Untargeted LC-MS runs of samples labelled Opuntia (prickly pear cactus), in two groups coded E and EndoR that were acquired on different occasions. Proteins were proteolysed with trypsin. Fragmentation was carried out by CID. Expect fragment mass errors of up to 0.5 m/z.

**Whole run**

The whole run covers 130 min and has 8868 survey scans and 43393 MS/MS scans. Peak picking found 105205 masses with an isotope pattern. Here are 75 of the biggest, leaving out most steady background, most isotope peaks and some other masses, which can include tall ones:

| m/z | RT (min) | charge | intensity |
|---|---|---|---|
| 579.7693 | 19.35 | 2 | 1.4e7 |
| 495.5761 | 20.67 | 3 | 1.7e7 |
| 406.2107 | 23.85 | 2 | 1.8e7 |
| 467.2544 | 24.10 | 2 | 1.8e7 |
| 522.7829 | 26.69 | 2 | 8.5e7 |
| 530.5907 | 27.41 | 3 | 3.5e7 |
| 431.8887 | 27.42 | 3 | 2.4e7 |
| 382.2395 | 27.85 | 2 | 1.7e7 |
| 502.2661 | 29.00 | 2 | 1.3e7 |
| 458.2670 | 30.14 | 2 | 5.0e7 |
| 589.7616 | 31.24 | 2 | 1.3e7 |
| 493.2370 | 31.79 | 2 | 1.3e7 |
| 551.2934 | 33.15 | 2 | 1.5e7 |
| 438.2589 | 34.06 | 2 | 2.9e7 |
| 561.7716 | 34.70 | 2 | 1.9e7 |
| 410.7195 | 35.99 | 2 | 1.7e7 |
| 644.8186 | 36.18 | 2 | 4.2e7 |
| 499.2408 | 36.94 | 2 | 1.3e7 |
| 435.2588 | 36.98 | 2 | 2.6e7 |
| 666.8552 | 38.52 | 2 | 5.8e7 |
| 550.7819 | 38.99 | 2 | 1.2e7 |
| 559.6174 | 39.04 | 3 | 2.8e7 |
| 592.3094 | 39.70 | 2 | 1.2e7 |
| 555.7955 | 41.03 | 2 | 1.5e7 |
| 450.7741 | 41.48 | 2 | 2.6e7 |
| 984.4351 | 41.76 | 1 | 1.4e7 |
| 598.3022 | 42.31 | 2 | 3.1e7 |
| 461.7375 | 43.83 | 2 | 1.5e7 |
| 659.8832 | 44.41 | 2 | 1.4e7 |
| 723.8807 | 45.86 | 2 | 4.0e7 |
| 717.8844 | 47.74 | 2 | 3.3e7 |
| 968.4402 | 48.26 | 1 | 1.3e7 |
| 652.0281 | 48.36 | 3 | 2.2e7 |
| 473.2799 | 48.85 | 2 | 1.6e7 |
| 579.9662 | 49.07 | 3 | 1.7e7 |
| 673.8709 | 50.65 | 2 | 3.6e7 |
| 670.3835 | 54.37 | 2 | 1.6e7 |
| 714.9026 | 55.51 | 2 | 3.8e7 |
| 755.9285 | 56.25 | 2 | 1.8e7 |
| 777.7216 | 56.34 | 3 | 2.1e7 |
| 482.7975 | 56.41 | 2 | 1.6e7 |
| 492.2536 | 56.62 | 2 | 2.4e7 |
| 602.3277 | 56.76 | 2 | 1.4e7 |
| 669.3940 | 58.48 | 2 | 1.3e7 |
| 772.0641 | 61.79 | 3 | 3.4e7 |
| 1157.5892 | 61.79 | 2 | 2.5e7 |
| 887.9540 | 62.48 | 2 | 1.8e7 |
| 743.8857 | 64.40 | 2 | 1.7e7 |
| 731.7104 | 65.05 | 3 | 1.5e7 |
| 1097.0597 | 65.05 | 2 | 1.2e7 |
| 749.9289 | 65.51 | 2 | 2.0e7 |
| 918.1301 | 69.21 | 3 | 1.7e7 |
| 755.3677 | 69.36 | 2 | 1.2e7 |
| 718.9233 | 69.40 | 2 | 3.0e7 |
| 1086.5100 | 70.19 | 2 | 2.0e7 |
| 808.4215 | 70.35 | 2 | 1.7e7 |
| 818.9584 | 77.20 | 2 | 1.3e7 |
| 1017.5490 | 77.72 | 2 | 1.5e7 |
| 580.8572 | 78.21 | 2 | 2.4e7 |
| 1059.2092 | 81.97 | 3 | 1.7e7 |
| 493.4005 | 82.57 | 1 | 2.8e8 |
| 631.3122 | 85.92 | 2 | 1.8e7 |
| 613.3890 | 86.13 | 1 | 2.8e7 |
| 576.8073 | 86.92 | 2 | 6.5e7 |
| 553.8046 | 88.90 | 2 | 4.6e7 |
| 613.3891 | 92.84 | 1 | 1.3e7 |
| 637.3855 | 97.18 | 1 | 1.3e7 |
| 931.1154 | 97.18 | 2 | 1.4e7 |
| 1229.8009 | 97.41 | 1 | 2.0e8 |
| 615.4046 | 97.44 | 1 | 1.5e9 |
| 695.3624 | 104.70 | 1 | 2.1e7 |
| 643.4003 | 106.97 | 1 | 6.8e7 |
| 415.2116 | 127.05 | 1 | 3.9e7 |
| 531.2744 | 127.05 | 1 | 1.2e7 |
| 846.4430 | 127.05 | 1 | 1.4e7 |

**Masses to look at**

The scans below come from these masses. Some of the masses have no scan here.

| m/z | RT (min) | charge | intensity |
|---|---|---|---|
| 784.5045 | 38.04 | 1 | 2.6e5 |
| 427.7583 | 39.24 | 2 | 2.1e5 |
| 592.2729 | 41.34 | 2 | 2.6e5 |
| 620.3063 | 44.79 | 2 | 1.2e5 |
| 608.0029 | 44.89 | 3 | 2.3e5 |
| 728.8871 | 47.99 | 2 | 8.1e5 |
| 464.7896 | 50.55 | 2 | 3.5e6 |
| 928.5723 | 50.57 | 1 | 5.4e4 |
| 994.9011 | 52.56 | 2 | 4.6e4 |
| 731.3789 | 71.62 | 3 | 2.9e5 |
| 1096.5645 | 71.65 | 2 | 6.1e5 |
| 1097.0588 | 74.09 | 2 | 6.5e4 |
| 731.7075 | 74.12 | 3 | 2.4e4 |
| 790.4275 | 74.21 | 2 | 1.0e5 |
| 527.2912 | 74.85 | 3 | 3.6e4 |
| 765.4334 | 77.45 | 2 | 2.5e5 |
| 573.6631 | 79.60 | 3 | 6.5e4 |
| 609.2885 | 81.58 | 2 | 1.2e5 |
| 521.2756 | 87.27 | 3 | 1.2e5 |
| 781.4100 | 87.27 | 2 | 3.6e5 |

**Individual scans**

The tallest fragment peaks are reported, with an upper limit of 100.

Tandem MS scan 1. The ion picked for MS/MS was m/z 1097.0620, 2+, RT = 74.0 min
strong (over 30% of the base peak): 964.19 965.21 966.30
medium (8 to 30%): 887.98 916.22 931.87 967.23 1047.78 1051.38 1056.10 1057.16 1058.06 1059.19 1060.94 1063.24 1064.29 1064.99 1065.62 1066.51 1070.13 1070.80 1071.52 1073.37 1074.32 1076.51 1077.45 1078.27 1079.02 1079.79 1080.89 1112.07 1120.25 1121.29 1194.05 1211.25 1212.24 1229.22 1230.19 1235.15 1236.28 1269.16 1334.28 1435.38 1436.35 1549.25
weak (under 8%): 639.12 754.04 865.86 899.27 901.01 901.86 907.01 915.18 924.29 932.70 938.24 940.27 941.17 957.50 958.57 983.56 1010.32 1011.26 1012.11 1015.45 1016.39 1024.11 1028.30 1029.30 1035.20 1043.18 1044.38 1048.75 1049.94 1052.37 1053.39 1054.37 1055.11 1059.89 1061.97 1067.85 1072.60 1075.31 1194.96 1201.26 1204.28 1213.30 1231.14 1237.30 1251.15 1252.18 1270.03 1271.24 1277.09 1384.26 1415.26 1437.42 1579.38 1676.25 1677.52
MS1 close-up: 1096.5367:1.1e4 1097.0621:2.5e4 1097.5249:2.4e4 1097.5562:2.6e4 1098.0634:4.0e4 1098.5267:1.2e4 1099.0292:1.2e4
Likeliest peptide: SSGVN[Deamidated]AGALTVDGVPIDSYLTR
Confidence: 85%
Lower-ranked matches: none
Identified fragments: y5 (639.12) | y6 (754.04) | y8 (964.19) | y9 (1063.24) | y10 (1120.25) | y11 (1235.15) | y12 (1334.28) | y13 (1435.38) | y18++ (931.87) | b12 (1073.37) | b14 (1229.22) | b11-H2O (940.27) | b11-NH3 (941.17) | b12-H2O (1055.11) | b12-NH3 (1056.10) | b14-H2O (1211.25) | y8 isotope (965.21) | y10 isotope (1121.29) | b14 isotope (1230.19) | y11 isotope (1236.28) | y13 isotope (1436.35)

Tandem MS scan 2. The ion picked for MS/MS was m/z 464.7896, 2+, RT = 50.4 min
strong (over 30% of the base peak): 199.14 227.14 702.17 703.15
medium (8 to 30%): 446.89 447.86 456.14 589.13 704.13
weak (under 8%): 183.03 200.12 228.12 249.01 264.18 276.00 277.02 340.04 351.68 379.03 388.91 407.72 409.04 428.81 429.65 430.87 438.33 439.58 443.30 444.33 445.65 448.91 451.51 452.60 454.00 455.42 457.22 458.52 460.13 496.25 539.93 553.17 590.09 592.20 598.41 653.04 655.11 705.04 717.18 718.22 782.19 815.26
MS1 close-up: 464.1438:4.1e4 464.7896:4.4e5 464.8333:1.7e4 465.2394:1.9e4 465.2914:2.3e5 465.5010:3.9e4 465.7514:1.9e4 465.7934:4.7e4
Likeliest peptide: LILEALEK
Confidence: 95%
Lower-ranked matches: none
Identified fragments: y5 (589.13) | y6 (702.17) | y6++ (351.68) | y7 (815.26) | b2 (227.14) | b3 (340.04) | a2 (199.14) | y5 isotope (590.09) | y6 isotope (703.15)

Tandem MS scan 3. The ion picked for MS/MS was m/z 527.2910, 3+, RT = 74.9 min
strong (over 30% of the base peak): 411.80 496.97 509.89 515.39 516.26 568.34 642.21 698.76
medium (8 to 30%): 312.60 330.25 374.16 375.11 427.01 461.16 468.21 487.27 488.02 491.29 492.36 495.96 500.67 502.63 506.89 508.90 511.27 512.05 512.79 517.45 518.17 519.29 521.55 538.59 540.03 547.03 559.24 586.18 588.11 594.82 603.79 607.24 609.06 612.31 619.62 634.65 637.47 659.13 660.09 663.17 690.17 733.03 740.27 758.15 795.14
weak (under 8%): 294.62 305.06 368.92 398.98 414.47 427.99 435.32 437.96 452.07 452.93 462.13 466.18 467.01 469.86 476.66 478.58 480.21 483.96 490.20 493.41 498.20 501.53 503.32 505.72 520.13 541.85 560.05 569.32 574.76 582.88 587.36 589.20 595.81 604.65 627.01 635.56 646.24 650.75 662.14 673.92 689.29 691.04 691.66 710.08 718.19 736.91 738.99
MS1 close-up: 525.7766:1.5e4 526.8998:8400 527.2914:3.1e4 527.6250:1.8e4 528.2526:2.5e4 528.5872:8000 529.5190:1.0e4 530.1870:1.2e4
Likeliest peptide: ESEVLSLYATIINK
Confidence: 99%
Lower-ranked matches: none
Identified fragments: y3 (374.16) | y4 (487.27) | y7++ (411.80) | y8++ (468.21) | y9++ (512.05) | y10++ (568.34) | b9++ (496.97) | b11++ (603.79) | parent-H2O+++ (521.55)

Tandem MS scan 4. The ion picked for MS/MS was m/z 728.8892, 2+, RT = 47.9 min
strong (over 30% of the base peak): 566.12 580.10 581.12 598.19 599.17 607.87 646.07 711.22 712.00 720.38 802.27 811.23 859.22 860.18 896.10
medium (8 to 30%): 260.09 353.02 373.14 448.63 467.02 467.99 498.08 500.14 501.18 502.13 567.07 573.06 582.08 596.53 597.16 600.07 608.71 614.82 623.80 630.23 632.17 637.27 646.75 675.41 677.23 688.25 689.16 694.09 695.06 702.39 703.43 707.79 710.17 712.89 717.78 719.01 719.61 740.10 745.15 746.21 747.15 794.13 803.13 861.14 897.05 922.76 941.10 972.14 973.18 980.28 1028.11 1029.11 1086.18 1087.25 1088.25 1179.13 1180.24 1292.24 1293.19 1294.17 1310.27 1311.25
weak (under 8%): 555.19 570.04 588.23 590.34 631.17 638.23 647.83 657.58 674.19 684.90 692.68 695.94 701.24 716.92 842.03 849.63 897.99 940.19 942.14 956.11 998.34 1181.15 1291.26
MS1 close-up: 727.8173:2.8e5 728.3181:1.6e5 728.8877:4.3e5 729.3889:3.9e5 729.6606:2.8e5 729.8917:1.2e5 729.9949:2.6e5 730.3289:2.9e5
Likeliest peptide: ELQNLNDEQLLK
Confidence: 99%
Lower-ranked matches: none
Identified fragments: y2 (260.09) | y3 (373.14) | y4 (501.18) | y5 (630.23) | y6 (745.15) | y7 (859.22) | y10++ (607.87) | b5 (598.19) | b8 (956.11) | b3-H2O (353.02) | b4-H2O (467.02) | b5-H2O (580.10) | b6-H2O (694.09) | a5 (570.04) | parent-H2O++ (719.61) | y4 isotope (502.13) | y5 isotope (631.17) | y7 isotope (860.18)

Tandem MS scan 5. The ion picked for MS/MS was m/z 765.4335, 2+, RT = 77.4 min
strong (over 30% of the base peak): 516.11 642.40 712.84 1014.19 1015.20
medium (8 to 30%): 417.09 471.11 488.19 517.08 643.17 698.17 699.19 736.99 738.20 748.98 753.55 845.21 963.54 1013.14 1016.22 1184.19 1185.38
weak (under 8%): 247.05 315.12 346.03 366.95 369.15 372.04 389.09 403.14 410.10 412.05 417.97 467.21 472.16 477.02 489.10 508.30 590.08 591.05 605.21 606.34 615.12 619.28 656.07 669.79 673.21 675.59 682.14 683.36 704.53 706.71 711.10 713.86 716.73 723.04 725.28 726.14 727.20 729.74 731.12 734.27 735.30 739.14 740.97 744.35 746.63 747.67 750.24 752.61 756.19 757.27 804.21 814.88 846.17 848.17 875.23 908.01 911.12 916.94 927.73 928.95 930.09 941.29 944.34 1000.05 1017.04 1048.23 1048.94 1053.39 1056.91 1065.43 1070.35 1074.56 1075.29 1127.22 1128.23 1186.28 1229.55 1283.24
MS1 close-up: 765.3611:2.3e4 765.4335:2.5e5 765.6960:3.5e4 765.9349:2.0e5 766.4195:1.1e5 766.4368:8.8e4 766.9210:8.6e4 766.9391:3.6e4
Likeliest peptide: VFVGLPLDVLSEGGK
Confidence: 90%
Lower-ranked matches: none
Identified fragments: y5 (477.02) | y6 (590.08) | y8 (804.21) | y10 (1014.19) | y12 (1184.19) | y13++ (642.40) | b2 (247.05) | b3 (346.03) | b4 (403.14) | b5 (516.11) | b7 (726.14) | b10 (1053.39) | y4-H2O (372.04) | a5 (488.19) | a7 (698.17) | b5 isotope (517.08) | y10 isotope (1015.20) | y12 isotope (1185.38)

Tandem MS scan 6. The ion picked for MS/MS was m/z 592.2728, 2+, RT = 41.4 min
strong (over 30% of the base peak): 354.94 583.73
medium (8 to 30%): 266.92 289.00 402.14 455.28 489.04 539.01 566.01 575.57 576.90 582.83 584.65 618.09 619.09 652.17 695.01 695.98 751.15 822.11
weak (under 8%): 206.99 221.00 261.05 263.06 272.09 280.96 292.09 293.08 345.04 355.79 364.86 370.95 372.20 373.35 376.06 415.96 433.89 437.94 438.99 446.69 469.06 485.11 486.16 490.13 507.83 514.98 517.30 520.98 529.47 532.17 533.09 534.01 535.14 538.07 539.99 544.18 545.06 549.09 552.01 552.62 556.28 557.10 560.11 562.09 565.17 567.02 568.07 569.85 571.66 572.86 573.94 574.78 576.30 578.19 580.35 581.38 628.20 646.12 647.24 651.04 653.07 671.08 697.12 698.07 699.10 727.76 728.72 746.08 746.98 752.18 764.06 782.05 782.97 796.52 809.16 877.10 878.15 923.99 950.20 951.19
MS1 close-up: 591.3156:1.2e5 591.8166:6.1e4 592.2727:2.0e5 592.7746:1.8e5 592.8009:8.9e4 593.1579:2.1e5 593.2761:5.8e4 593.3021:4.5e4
Likeliest peptide: [Gln->pyro-Glu]-QYYQESLNR
Confidence: 98%
Lower-ranked matches: none
Identified fragments: y2 (289.00) | y3 (402.14) | y4 (489.04) | y5 (618.09) | y7++ (455.28) | b3 (437.94) | b4 (566.01) | b5 (695.01) | b6 (782.05) | b6-H2O (764.06) | parent-H2O++ (582.83) | b3 isotope (438.99) | y4 isotope (490.13) | b4 isotope (567.02) | y5 isotope (619.09) | b6 isotope (782.97)

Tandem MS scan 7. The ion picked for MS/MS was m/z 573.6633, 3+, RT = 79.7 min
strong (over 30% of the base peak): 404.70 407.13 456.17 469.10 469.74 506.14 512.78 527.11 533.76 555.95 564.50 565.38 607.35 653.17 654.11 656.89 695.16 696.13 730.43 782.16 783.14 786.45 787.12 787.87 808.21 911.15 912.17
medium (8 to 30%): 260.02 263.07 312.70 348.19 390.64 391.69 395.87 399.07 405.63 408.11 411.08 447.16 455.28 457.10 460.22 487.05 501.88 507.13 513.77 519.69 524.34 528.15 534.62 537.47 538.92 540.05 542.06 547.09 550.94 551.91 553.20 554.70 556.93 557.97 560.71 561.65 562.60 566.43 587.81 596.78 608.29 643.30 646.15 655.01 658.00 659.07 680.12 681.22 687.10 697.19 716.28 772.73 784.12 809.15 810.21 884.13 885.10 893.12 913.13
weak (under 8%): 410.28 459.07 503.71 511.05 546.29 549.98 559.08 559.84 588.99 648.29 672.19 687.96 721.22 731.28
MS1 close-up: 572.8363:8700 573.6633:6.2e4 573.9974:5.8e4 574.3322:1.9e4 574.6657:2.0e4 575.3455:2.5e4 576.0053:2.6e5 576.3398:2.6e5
Likeliest peptide: KIGDIPAIEEFVFLK
Confidence: 99%
Lower-ranked matches: none
Identified fragments: y2 (260.02) | y3 (407.13) | y4 (506.14) | y5 (653.17) | y6 (782.16) | y7 (911.15) | y7++ (456.17) | y8++ (512.78) | y10++ (596.78) | b5 (527.11) | b6++ (312.70) | b7 (695.16) | b7++ (348.19) | b8 (808.21) | b8++ (404.70) | b9++ (469.10) | b10++ (533.76) | b11++ (607.35) | b12++ (656.89) | b13++ (730.43) | y8-H2O++ (503.71) | b13-H2O++ (721.22) | y3 isotope (408.11) | b5 isotope (528.15) | y5 isotope (654.11) | b7 isotope (696.13) | y6 isotope (783.14) | y7 isotope (912.17)

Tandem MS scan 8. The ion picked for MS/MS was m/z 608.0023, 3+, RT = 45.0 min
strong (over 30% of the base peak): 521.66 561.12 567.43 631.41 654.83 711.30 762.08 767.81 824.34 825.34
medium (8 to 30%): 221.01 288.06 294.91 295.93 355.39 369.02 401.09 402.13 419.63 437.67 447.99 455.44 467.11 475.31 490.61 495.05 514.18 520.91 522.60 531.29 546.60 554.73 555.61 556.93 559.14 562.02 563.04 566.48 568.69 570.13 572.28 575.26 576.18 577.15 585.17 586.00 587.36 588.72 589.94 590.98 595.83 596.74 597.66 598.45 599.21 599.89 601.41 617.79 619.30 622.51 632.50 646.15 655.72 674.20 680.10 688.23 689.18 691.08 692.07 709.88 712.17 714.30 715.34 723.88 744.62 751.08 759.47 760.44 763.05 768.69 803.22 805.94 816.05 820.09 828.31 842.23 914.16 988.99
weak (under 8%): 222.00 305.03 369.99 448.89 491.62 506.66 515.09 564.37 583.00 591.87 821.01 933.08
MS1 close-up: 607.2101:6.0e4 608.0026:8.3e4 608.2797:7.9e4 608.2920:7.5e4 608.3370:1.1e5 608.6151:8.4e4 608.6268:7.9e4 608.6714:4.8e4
Likeliest peptide: GGRPENVQAAQEALLIR
Confidence: 99%
Lower-ranked matches: none
Identified fragments: y2 (288.06) | y3 (401.09) | y4 (514.18) | y6 (714.30) | y10++ (556.93) | b9++ (455.44) | b11++ (554.73) | b12++ (619.30) | b13++ (654.83) | b14++ (711.30) | b15++ (767.81) | b16++ (824.34) | y5-H2O (567.43) | y3 isotope (402.13)

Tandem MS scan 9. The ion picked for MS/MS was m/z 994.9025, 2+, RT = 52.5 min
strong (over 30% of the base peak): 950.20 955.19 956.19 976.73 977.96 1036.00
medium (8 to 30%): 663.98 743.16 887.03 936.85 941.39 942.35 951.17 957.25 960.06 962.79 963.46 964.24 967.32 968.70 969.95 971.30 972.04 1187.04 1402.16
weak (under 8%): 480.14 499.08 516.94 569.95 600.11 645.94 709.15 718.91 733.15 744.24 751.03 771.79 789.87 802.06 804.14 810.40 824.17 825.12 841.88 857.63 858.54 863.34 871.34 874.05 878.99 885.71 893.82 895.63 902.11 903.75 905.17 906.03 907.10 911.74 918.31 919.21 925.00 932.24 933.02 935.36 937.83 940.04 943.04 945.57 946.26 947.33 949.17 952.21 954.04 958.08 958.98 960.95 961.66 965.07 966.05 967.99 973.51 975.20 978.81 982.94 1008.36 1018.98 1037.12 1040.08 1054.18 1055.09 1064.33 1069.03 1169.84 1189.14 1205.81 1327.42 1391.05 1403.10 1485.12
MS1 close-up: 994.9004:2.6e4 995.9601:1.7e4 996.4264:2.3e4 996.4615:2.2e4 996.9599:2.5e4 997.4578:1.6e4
Likeliest peptide: GSAANWSQFDTDTQM[Oxidation]NEA
Confidence: 90%
Lower-ranked matches: none
Identified fragments: y4 (480.14) | y6 (709.15) | y7 (824.17) | b10 (1064.33)

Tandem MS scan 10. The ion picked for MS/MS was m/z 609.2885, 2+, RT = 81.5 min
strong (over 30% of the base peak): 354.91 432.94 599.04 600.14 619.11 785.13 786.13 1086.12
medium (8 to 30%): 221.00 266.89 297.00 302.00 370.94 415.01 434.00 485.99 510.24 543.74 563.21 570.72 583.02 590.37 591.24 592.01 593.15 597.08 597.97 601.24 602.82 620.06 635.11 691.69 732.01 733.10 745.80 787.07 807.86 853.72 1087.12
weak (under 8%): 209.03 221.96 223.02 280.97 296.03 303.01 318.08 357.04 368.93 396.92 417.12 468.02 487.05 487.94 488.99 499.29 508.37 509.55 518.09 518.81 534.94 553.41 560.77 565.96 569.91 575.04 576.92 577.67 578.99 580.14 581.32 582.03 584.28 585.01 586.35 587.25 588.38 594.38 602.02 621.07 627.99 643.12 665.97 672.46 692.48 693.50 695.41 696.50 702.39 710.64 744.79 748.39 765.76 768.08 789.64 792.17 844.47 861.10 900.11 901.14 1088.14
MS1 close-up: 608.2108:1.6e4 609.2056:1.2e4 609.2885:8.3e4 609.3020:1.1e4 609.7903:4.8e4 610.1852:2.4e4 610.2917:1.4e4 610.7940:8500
Likeliest peptide: NLEELWDGEI
Confidence: 99%
Lower-ranked matches: none
Identified fragments: y3 (318.08) | y4 (432.94) | y5 (619.11) | y6 (732.01) | y7 (861.10) | b3 (357.04) | b4 (485.99) | b5 (599.04) | b6 (785.13) | b7 (900.11) | b9 (1086.12) | y4-H2O (415.01) | b4-H2O (468.02) | b5-NH3 (582.03) | b6-NH3 (768.08) | y4 isotope (434.00) | b4 isotope (487.05) | y5 isotope (620.06) | y6 isotope (733.10) | b6 isotope (786.13) | b9 isotope (1087.12)

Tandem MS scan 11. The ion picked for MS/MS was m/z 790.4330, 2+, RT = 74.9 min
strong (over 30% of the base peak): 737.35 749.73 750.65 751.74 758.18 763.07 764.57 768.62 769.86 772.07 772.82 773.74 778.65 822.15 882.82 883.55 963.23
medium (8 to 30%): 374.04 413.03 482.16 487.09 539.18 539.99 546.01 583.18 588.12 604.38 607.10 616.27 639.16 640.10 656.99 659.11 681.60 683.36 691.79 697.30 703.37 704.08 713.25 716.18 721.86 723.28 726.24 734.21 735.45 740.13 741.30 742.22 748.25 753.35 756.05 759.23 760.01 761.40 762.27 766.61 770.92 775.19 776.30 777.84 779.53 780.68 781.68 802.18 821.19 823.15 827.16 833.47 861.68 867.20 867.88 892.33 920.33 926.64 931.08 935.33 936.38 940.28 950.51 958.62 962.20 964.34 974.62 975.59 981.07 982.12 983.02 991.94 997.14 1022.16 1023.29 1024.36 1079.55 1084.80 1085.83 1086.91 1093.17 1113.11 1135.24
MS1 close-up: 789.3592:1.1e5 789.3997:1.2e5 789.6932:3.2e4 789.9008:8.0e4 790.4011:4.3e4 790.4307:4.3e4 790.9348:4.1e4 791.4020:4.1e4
Likeliest peptide: ESEVLSLYATIINK
Confidence: 90%
Lower-ranked matches: none
Identified fragments: y3 (374.04) | y4 (487.09) | y5 (588.12) | y6 (659.11) | y7 (822.15) | y8 (935.33) | b7 (758.18) | b10 (1093.17) | b7-H2O (740.13) | b7-H2O isotope (741.30) | y7 isotope (823.15)

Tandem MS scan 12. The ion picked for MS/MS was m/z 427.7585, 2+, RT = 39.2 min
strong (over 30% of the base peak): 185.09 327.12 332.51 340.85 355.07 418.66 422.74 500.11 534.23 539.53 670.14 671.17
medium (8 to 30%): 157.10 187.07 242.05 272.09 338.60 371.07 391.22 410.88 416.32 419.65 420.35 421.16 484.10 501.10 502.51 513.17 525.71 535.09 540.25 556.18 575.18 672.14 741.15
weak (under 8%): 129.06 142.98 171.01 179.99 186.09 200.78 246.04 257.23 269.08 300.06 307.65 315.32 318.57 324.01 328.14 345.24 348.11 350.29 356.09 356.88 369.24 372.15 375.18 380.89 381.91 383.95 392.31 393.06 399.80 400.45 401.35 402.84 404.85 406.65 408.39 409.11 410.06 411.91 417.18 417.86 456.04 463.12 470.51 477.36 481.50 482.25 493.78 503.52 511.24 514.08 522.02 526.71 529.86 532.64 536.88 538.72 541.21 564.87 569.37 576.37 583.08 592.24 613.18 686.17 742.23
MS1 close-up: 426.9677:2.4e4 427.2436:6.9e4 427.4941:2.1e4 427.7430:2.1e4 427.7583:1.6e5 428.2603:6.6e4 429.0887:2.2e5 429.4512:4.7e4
Likeliest peptide: IAGIEVPR
Confidence: 98%
Lower-ranked matches: none
Identified fragments: y2 (272.09) | y3 (371.07) | y4 (500.11) | y5 (613.18) | y6 (670.14) | y7 (741.15) | b2 (185.09) | b3 (242.05) | b4 (355.07) | b5 (484.10) | a2 or y1-H2O (157.10) | parent-H2O++ (418.66) | b4 isotope (356.09) | y3 isotope (372.15) | y4 isotope (501.10) | y6 isotope (671.17) | y7 isotope (742.23)

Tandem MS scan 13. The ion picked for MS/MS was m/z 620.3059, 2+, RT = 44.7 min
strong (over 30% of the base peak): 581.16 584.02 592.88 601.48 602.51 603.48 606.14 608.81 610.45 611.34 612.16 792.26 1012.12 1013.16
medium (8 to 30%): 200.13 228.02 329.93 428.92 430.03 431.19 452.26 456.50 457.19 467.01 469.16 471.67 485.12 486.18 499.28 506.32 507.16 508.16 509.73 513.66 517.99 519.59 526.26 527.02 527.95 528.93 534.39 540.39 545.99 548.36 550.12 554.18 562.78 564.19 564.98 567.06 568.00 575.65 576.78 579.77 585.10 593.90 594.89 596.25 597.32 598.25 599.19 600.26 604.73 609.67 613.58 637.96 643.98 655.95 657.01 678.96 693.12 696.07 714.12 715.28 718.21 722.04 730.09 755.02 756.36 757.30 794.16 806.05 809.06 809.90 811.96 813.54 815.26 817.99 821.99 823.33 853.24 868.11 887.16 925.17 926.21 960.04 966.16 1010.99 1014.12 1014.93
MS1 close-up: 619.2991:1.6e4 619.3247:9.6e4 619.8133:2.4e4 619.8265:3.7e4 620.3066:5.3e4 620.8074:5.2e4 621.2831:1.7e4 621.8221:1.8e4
Likeliest peptide: NISGLVEC[Carbamidomethyl]YGK
Confidence: 98%
Lower-ranked matches: none
Identified fragments: y4 (527.02) | y5 (655.95) | y6 (755.02) | y7 (868.11) | y8 (925.17) | y9 (1012.12) | b6 (584.02) | y5-H2O (637.96) | b5-H2O (467.01) | b6-NH3 (567.06) | b7-NH3 (696.07) | parent-H2O++ (611.34) | b6 isotope (585.10) | y5 isotope (657.01) | y8 isotope (926.21) | y9 isotope (1013.16)

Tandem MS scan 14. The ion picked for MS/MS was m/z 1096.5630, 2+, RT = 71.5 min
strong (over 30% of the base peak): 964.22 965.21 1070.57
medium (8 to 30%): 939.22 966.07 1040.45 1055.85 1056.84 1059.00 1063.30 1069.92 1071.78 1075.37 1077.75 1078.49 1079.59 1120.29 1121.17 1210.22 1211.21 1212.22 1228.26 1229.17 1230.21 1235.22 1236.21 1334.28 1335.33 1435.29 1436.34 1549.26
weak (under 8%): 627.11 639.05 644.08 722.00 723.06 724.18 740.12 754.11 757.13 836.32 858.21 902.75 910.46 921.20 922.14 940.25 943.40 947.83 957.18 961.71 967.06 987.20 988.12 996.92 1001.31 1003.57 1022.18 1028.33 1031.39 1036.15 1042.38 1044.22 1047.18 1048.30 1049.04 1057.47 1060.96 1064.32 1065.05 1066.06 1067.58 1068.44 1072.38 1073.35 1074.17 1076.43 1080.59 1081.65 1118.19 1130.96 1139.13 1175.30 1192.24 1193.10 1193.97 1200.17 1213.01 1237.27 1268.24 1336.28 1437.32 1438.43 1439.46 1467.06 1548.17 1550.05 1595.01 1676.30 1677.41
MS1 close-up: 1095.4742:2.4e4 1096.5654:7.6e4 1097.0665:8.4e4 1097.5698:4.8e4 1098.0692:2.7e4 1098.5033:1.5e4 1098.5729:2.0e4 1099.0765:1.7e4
Compared with scan 1, this peptide measures about 1.00 Da lighter. Recurring here: scan 1's y5, y6, y8, y9, y10, y11, y12 and y13.
Likeliest peptide: SSGVNAGALTVDGVPIDSYLTR
Confidence: 90%
Lower-ranked matches: none
Identified fragments: y5 (639.05) | y6 (754.11) | y8 (964.22) | y9 (1063.30) | y10 (1120.29) | y11 (1235.22) | y12 (1334.28) | y13 (1435.29) | b8 (644.08) | b9 (757.13) | b10 (858.21) | b11 (957.18) | b14 (1228.26) | b9-NH3 (740.12) | b11-H2O (939.22) | b14-H2O (1210.22) | y8 isotope (965.21) | y9 isotope (1064.32) | b14-H2O isotope (1211.21) | b14 isotope (1229.17) | y11 isotope (1236.21) | y12 isotope (1335.33) | y13 isotope (1436.34)

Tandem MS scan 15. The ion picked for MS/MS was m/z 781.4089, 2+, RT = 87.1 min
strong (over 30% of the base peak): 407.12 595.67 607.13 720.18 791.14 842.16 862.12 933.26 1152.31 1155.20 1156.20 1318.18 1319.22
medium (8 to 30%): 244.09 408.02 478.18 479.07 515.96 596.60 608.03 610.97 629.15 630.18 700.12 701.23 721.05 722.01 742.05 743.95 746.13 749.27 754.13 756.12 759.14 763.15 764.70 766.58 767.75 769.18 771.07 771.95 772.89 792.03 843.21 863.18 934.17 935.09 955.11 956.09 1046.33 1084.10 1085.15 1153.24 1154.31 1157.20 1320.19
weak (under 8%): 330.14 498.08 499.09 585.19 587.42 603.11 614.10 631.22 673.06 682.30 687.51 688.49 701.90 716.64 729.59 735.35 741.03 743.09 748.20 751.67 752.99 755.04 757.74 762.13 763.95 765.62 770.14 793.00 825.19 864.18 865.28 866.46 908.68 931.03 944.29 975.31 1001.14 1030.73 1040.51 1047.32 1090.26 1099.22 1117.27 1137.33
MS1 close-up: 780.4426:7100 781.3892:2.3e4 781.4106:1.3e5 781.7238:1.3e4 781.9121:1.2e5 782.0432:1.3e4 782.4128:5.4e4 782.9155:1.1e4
Likeliest peptide: DLTDALAAAIEAYPK
Confidence: 99%
Lower-ranked matches: none
Identified fragments: y2 (244.09) | y3 (407.12) | y4 (478.18) | y5 (607.13) | y6 (720.18) | y7 (791.14) | y8 (862.12) | y9 (933.26) | y10 (1046.33) | y11 (1117.27) | b3 (330.14) | b5 (515.96) | b6 (629.15) | b7 (700.12) | b8 (771.07) | b9 (842.16) | b10 (955.11) | b12 (1155.20) | b13 (1318.18) | b5-H2O (498.08) | b6-H2O (610.97) | b12-H2O (1137.33) | y3 isotope (408.02) | y4 isotope (479.07) | y5 isotope (608.03) | b6 isotope (630.18) | y6 isotope (721.05) | y7 isotope (792.03) | b9 isotope (843.21) | y9 isotope (934.17) | b10 isotope (956.09) | y10 isotope (1047.32) | b12 isotope (1156.20) | b13 isotope (1319.22)

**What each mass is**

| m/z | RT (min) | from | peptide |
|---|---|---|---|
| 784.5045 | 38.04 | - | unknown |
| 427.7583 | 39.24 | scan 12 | IAGIEVPR |
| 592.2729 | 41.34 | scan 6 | [Gln->pyro-Glu]-QYYQESLNR |
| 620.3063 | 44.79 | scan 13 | NISGLVEC[Carbamidomethyl]YGK |
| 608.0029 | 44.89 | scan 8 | GGRPENVQAAQEALLIR |
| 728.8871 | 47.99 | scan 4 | ELQNLNDEQLLK |
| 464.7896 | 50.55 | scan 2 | LILEALEK |
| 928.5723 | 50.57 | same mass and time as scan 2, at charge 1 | LILEALEK |
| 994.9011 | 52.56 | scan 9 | GSAANWSQFDTDTQM[Oxidation]NEA |
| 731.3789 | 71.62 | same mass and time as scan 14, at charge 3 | SSGVNAGALTVDGVPIDSYLTR |
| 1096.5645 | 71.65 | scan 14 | SSGVNAGALTVDGVPIDSYLTR |
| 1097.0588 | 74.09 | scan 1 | SSGVN[Deamidated]AGALTVDGVPIDSYLTR |
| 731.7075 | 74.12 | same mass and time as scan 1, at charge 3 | SSGVN[Deamidated]AGALTVDGVPIDSYLTR |
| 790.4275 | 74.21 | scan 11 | ESEVLSLYATIINK |
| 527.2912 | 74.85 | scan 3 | ESEVLSLYATIINK |
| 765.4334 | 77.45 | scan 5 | VFVGLPLDVLSEGGK |
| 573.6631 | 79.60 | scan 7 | KIGDIPAIEEFVFLK |
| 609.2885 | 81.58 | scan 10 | NLEELWDGEI |
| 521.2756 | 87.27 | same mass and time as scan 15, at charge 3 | DLTDALAAAIEAYPK |
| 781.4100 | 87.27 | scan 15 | DLTDALAAAIEAYPK |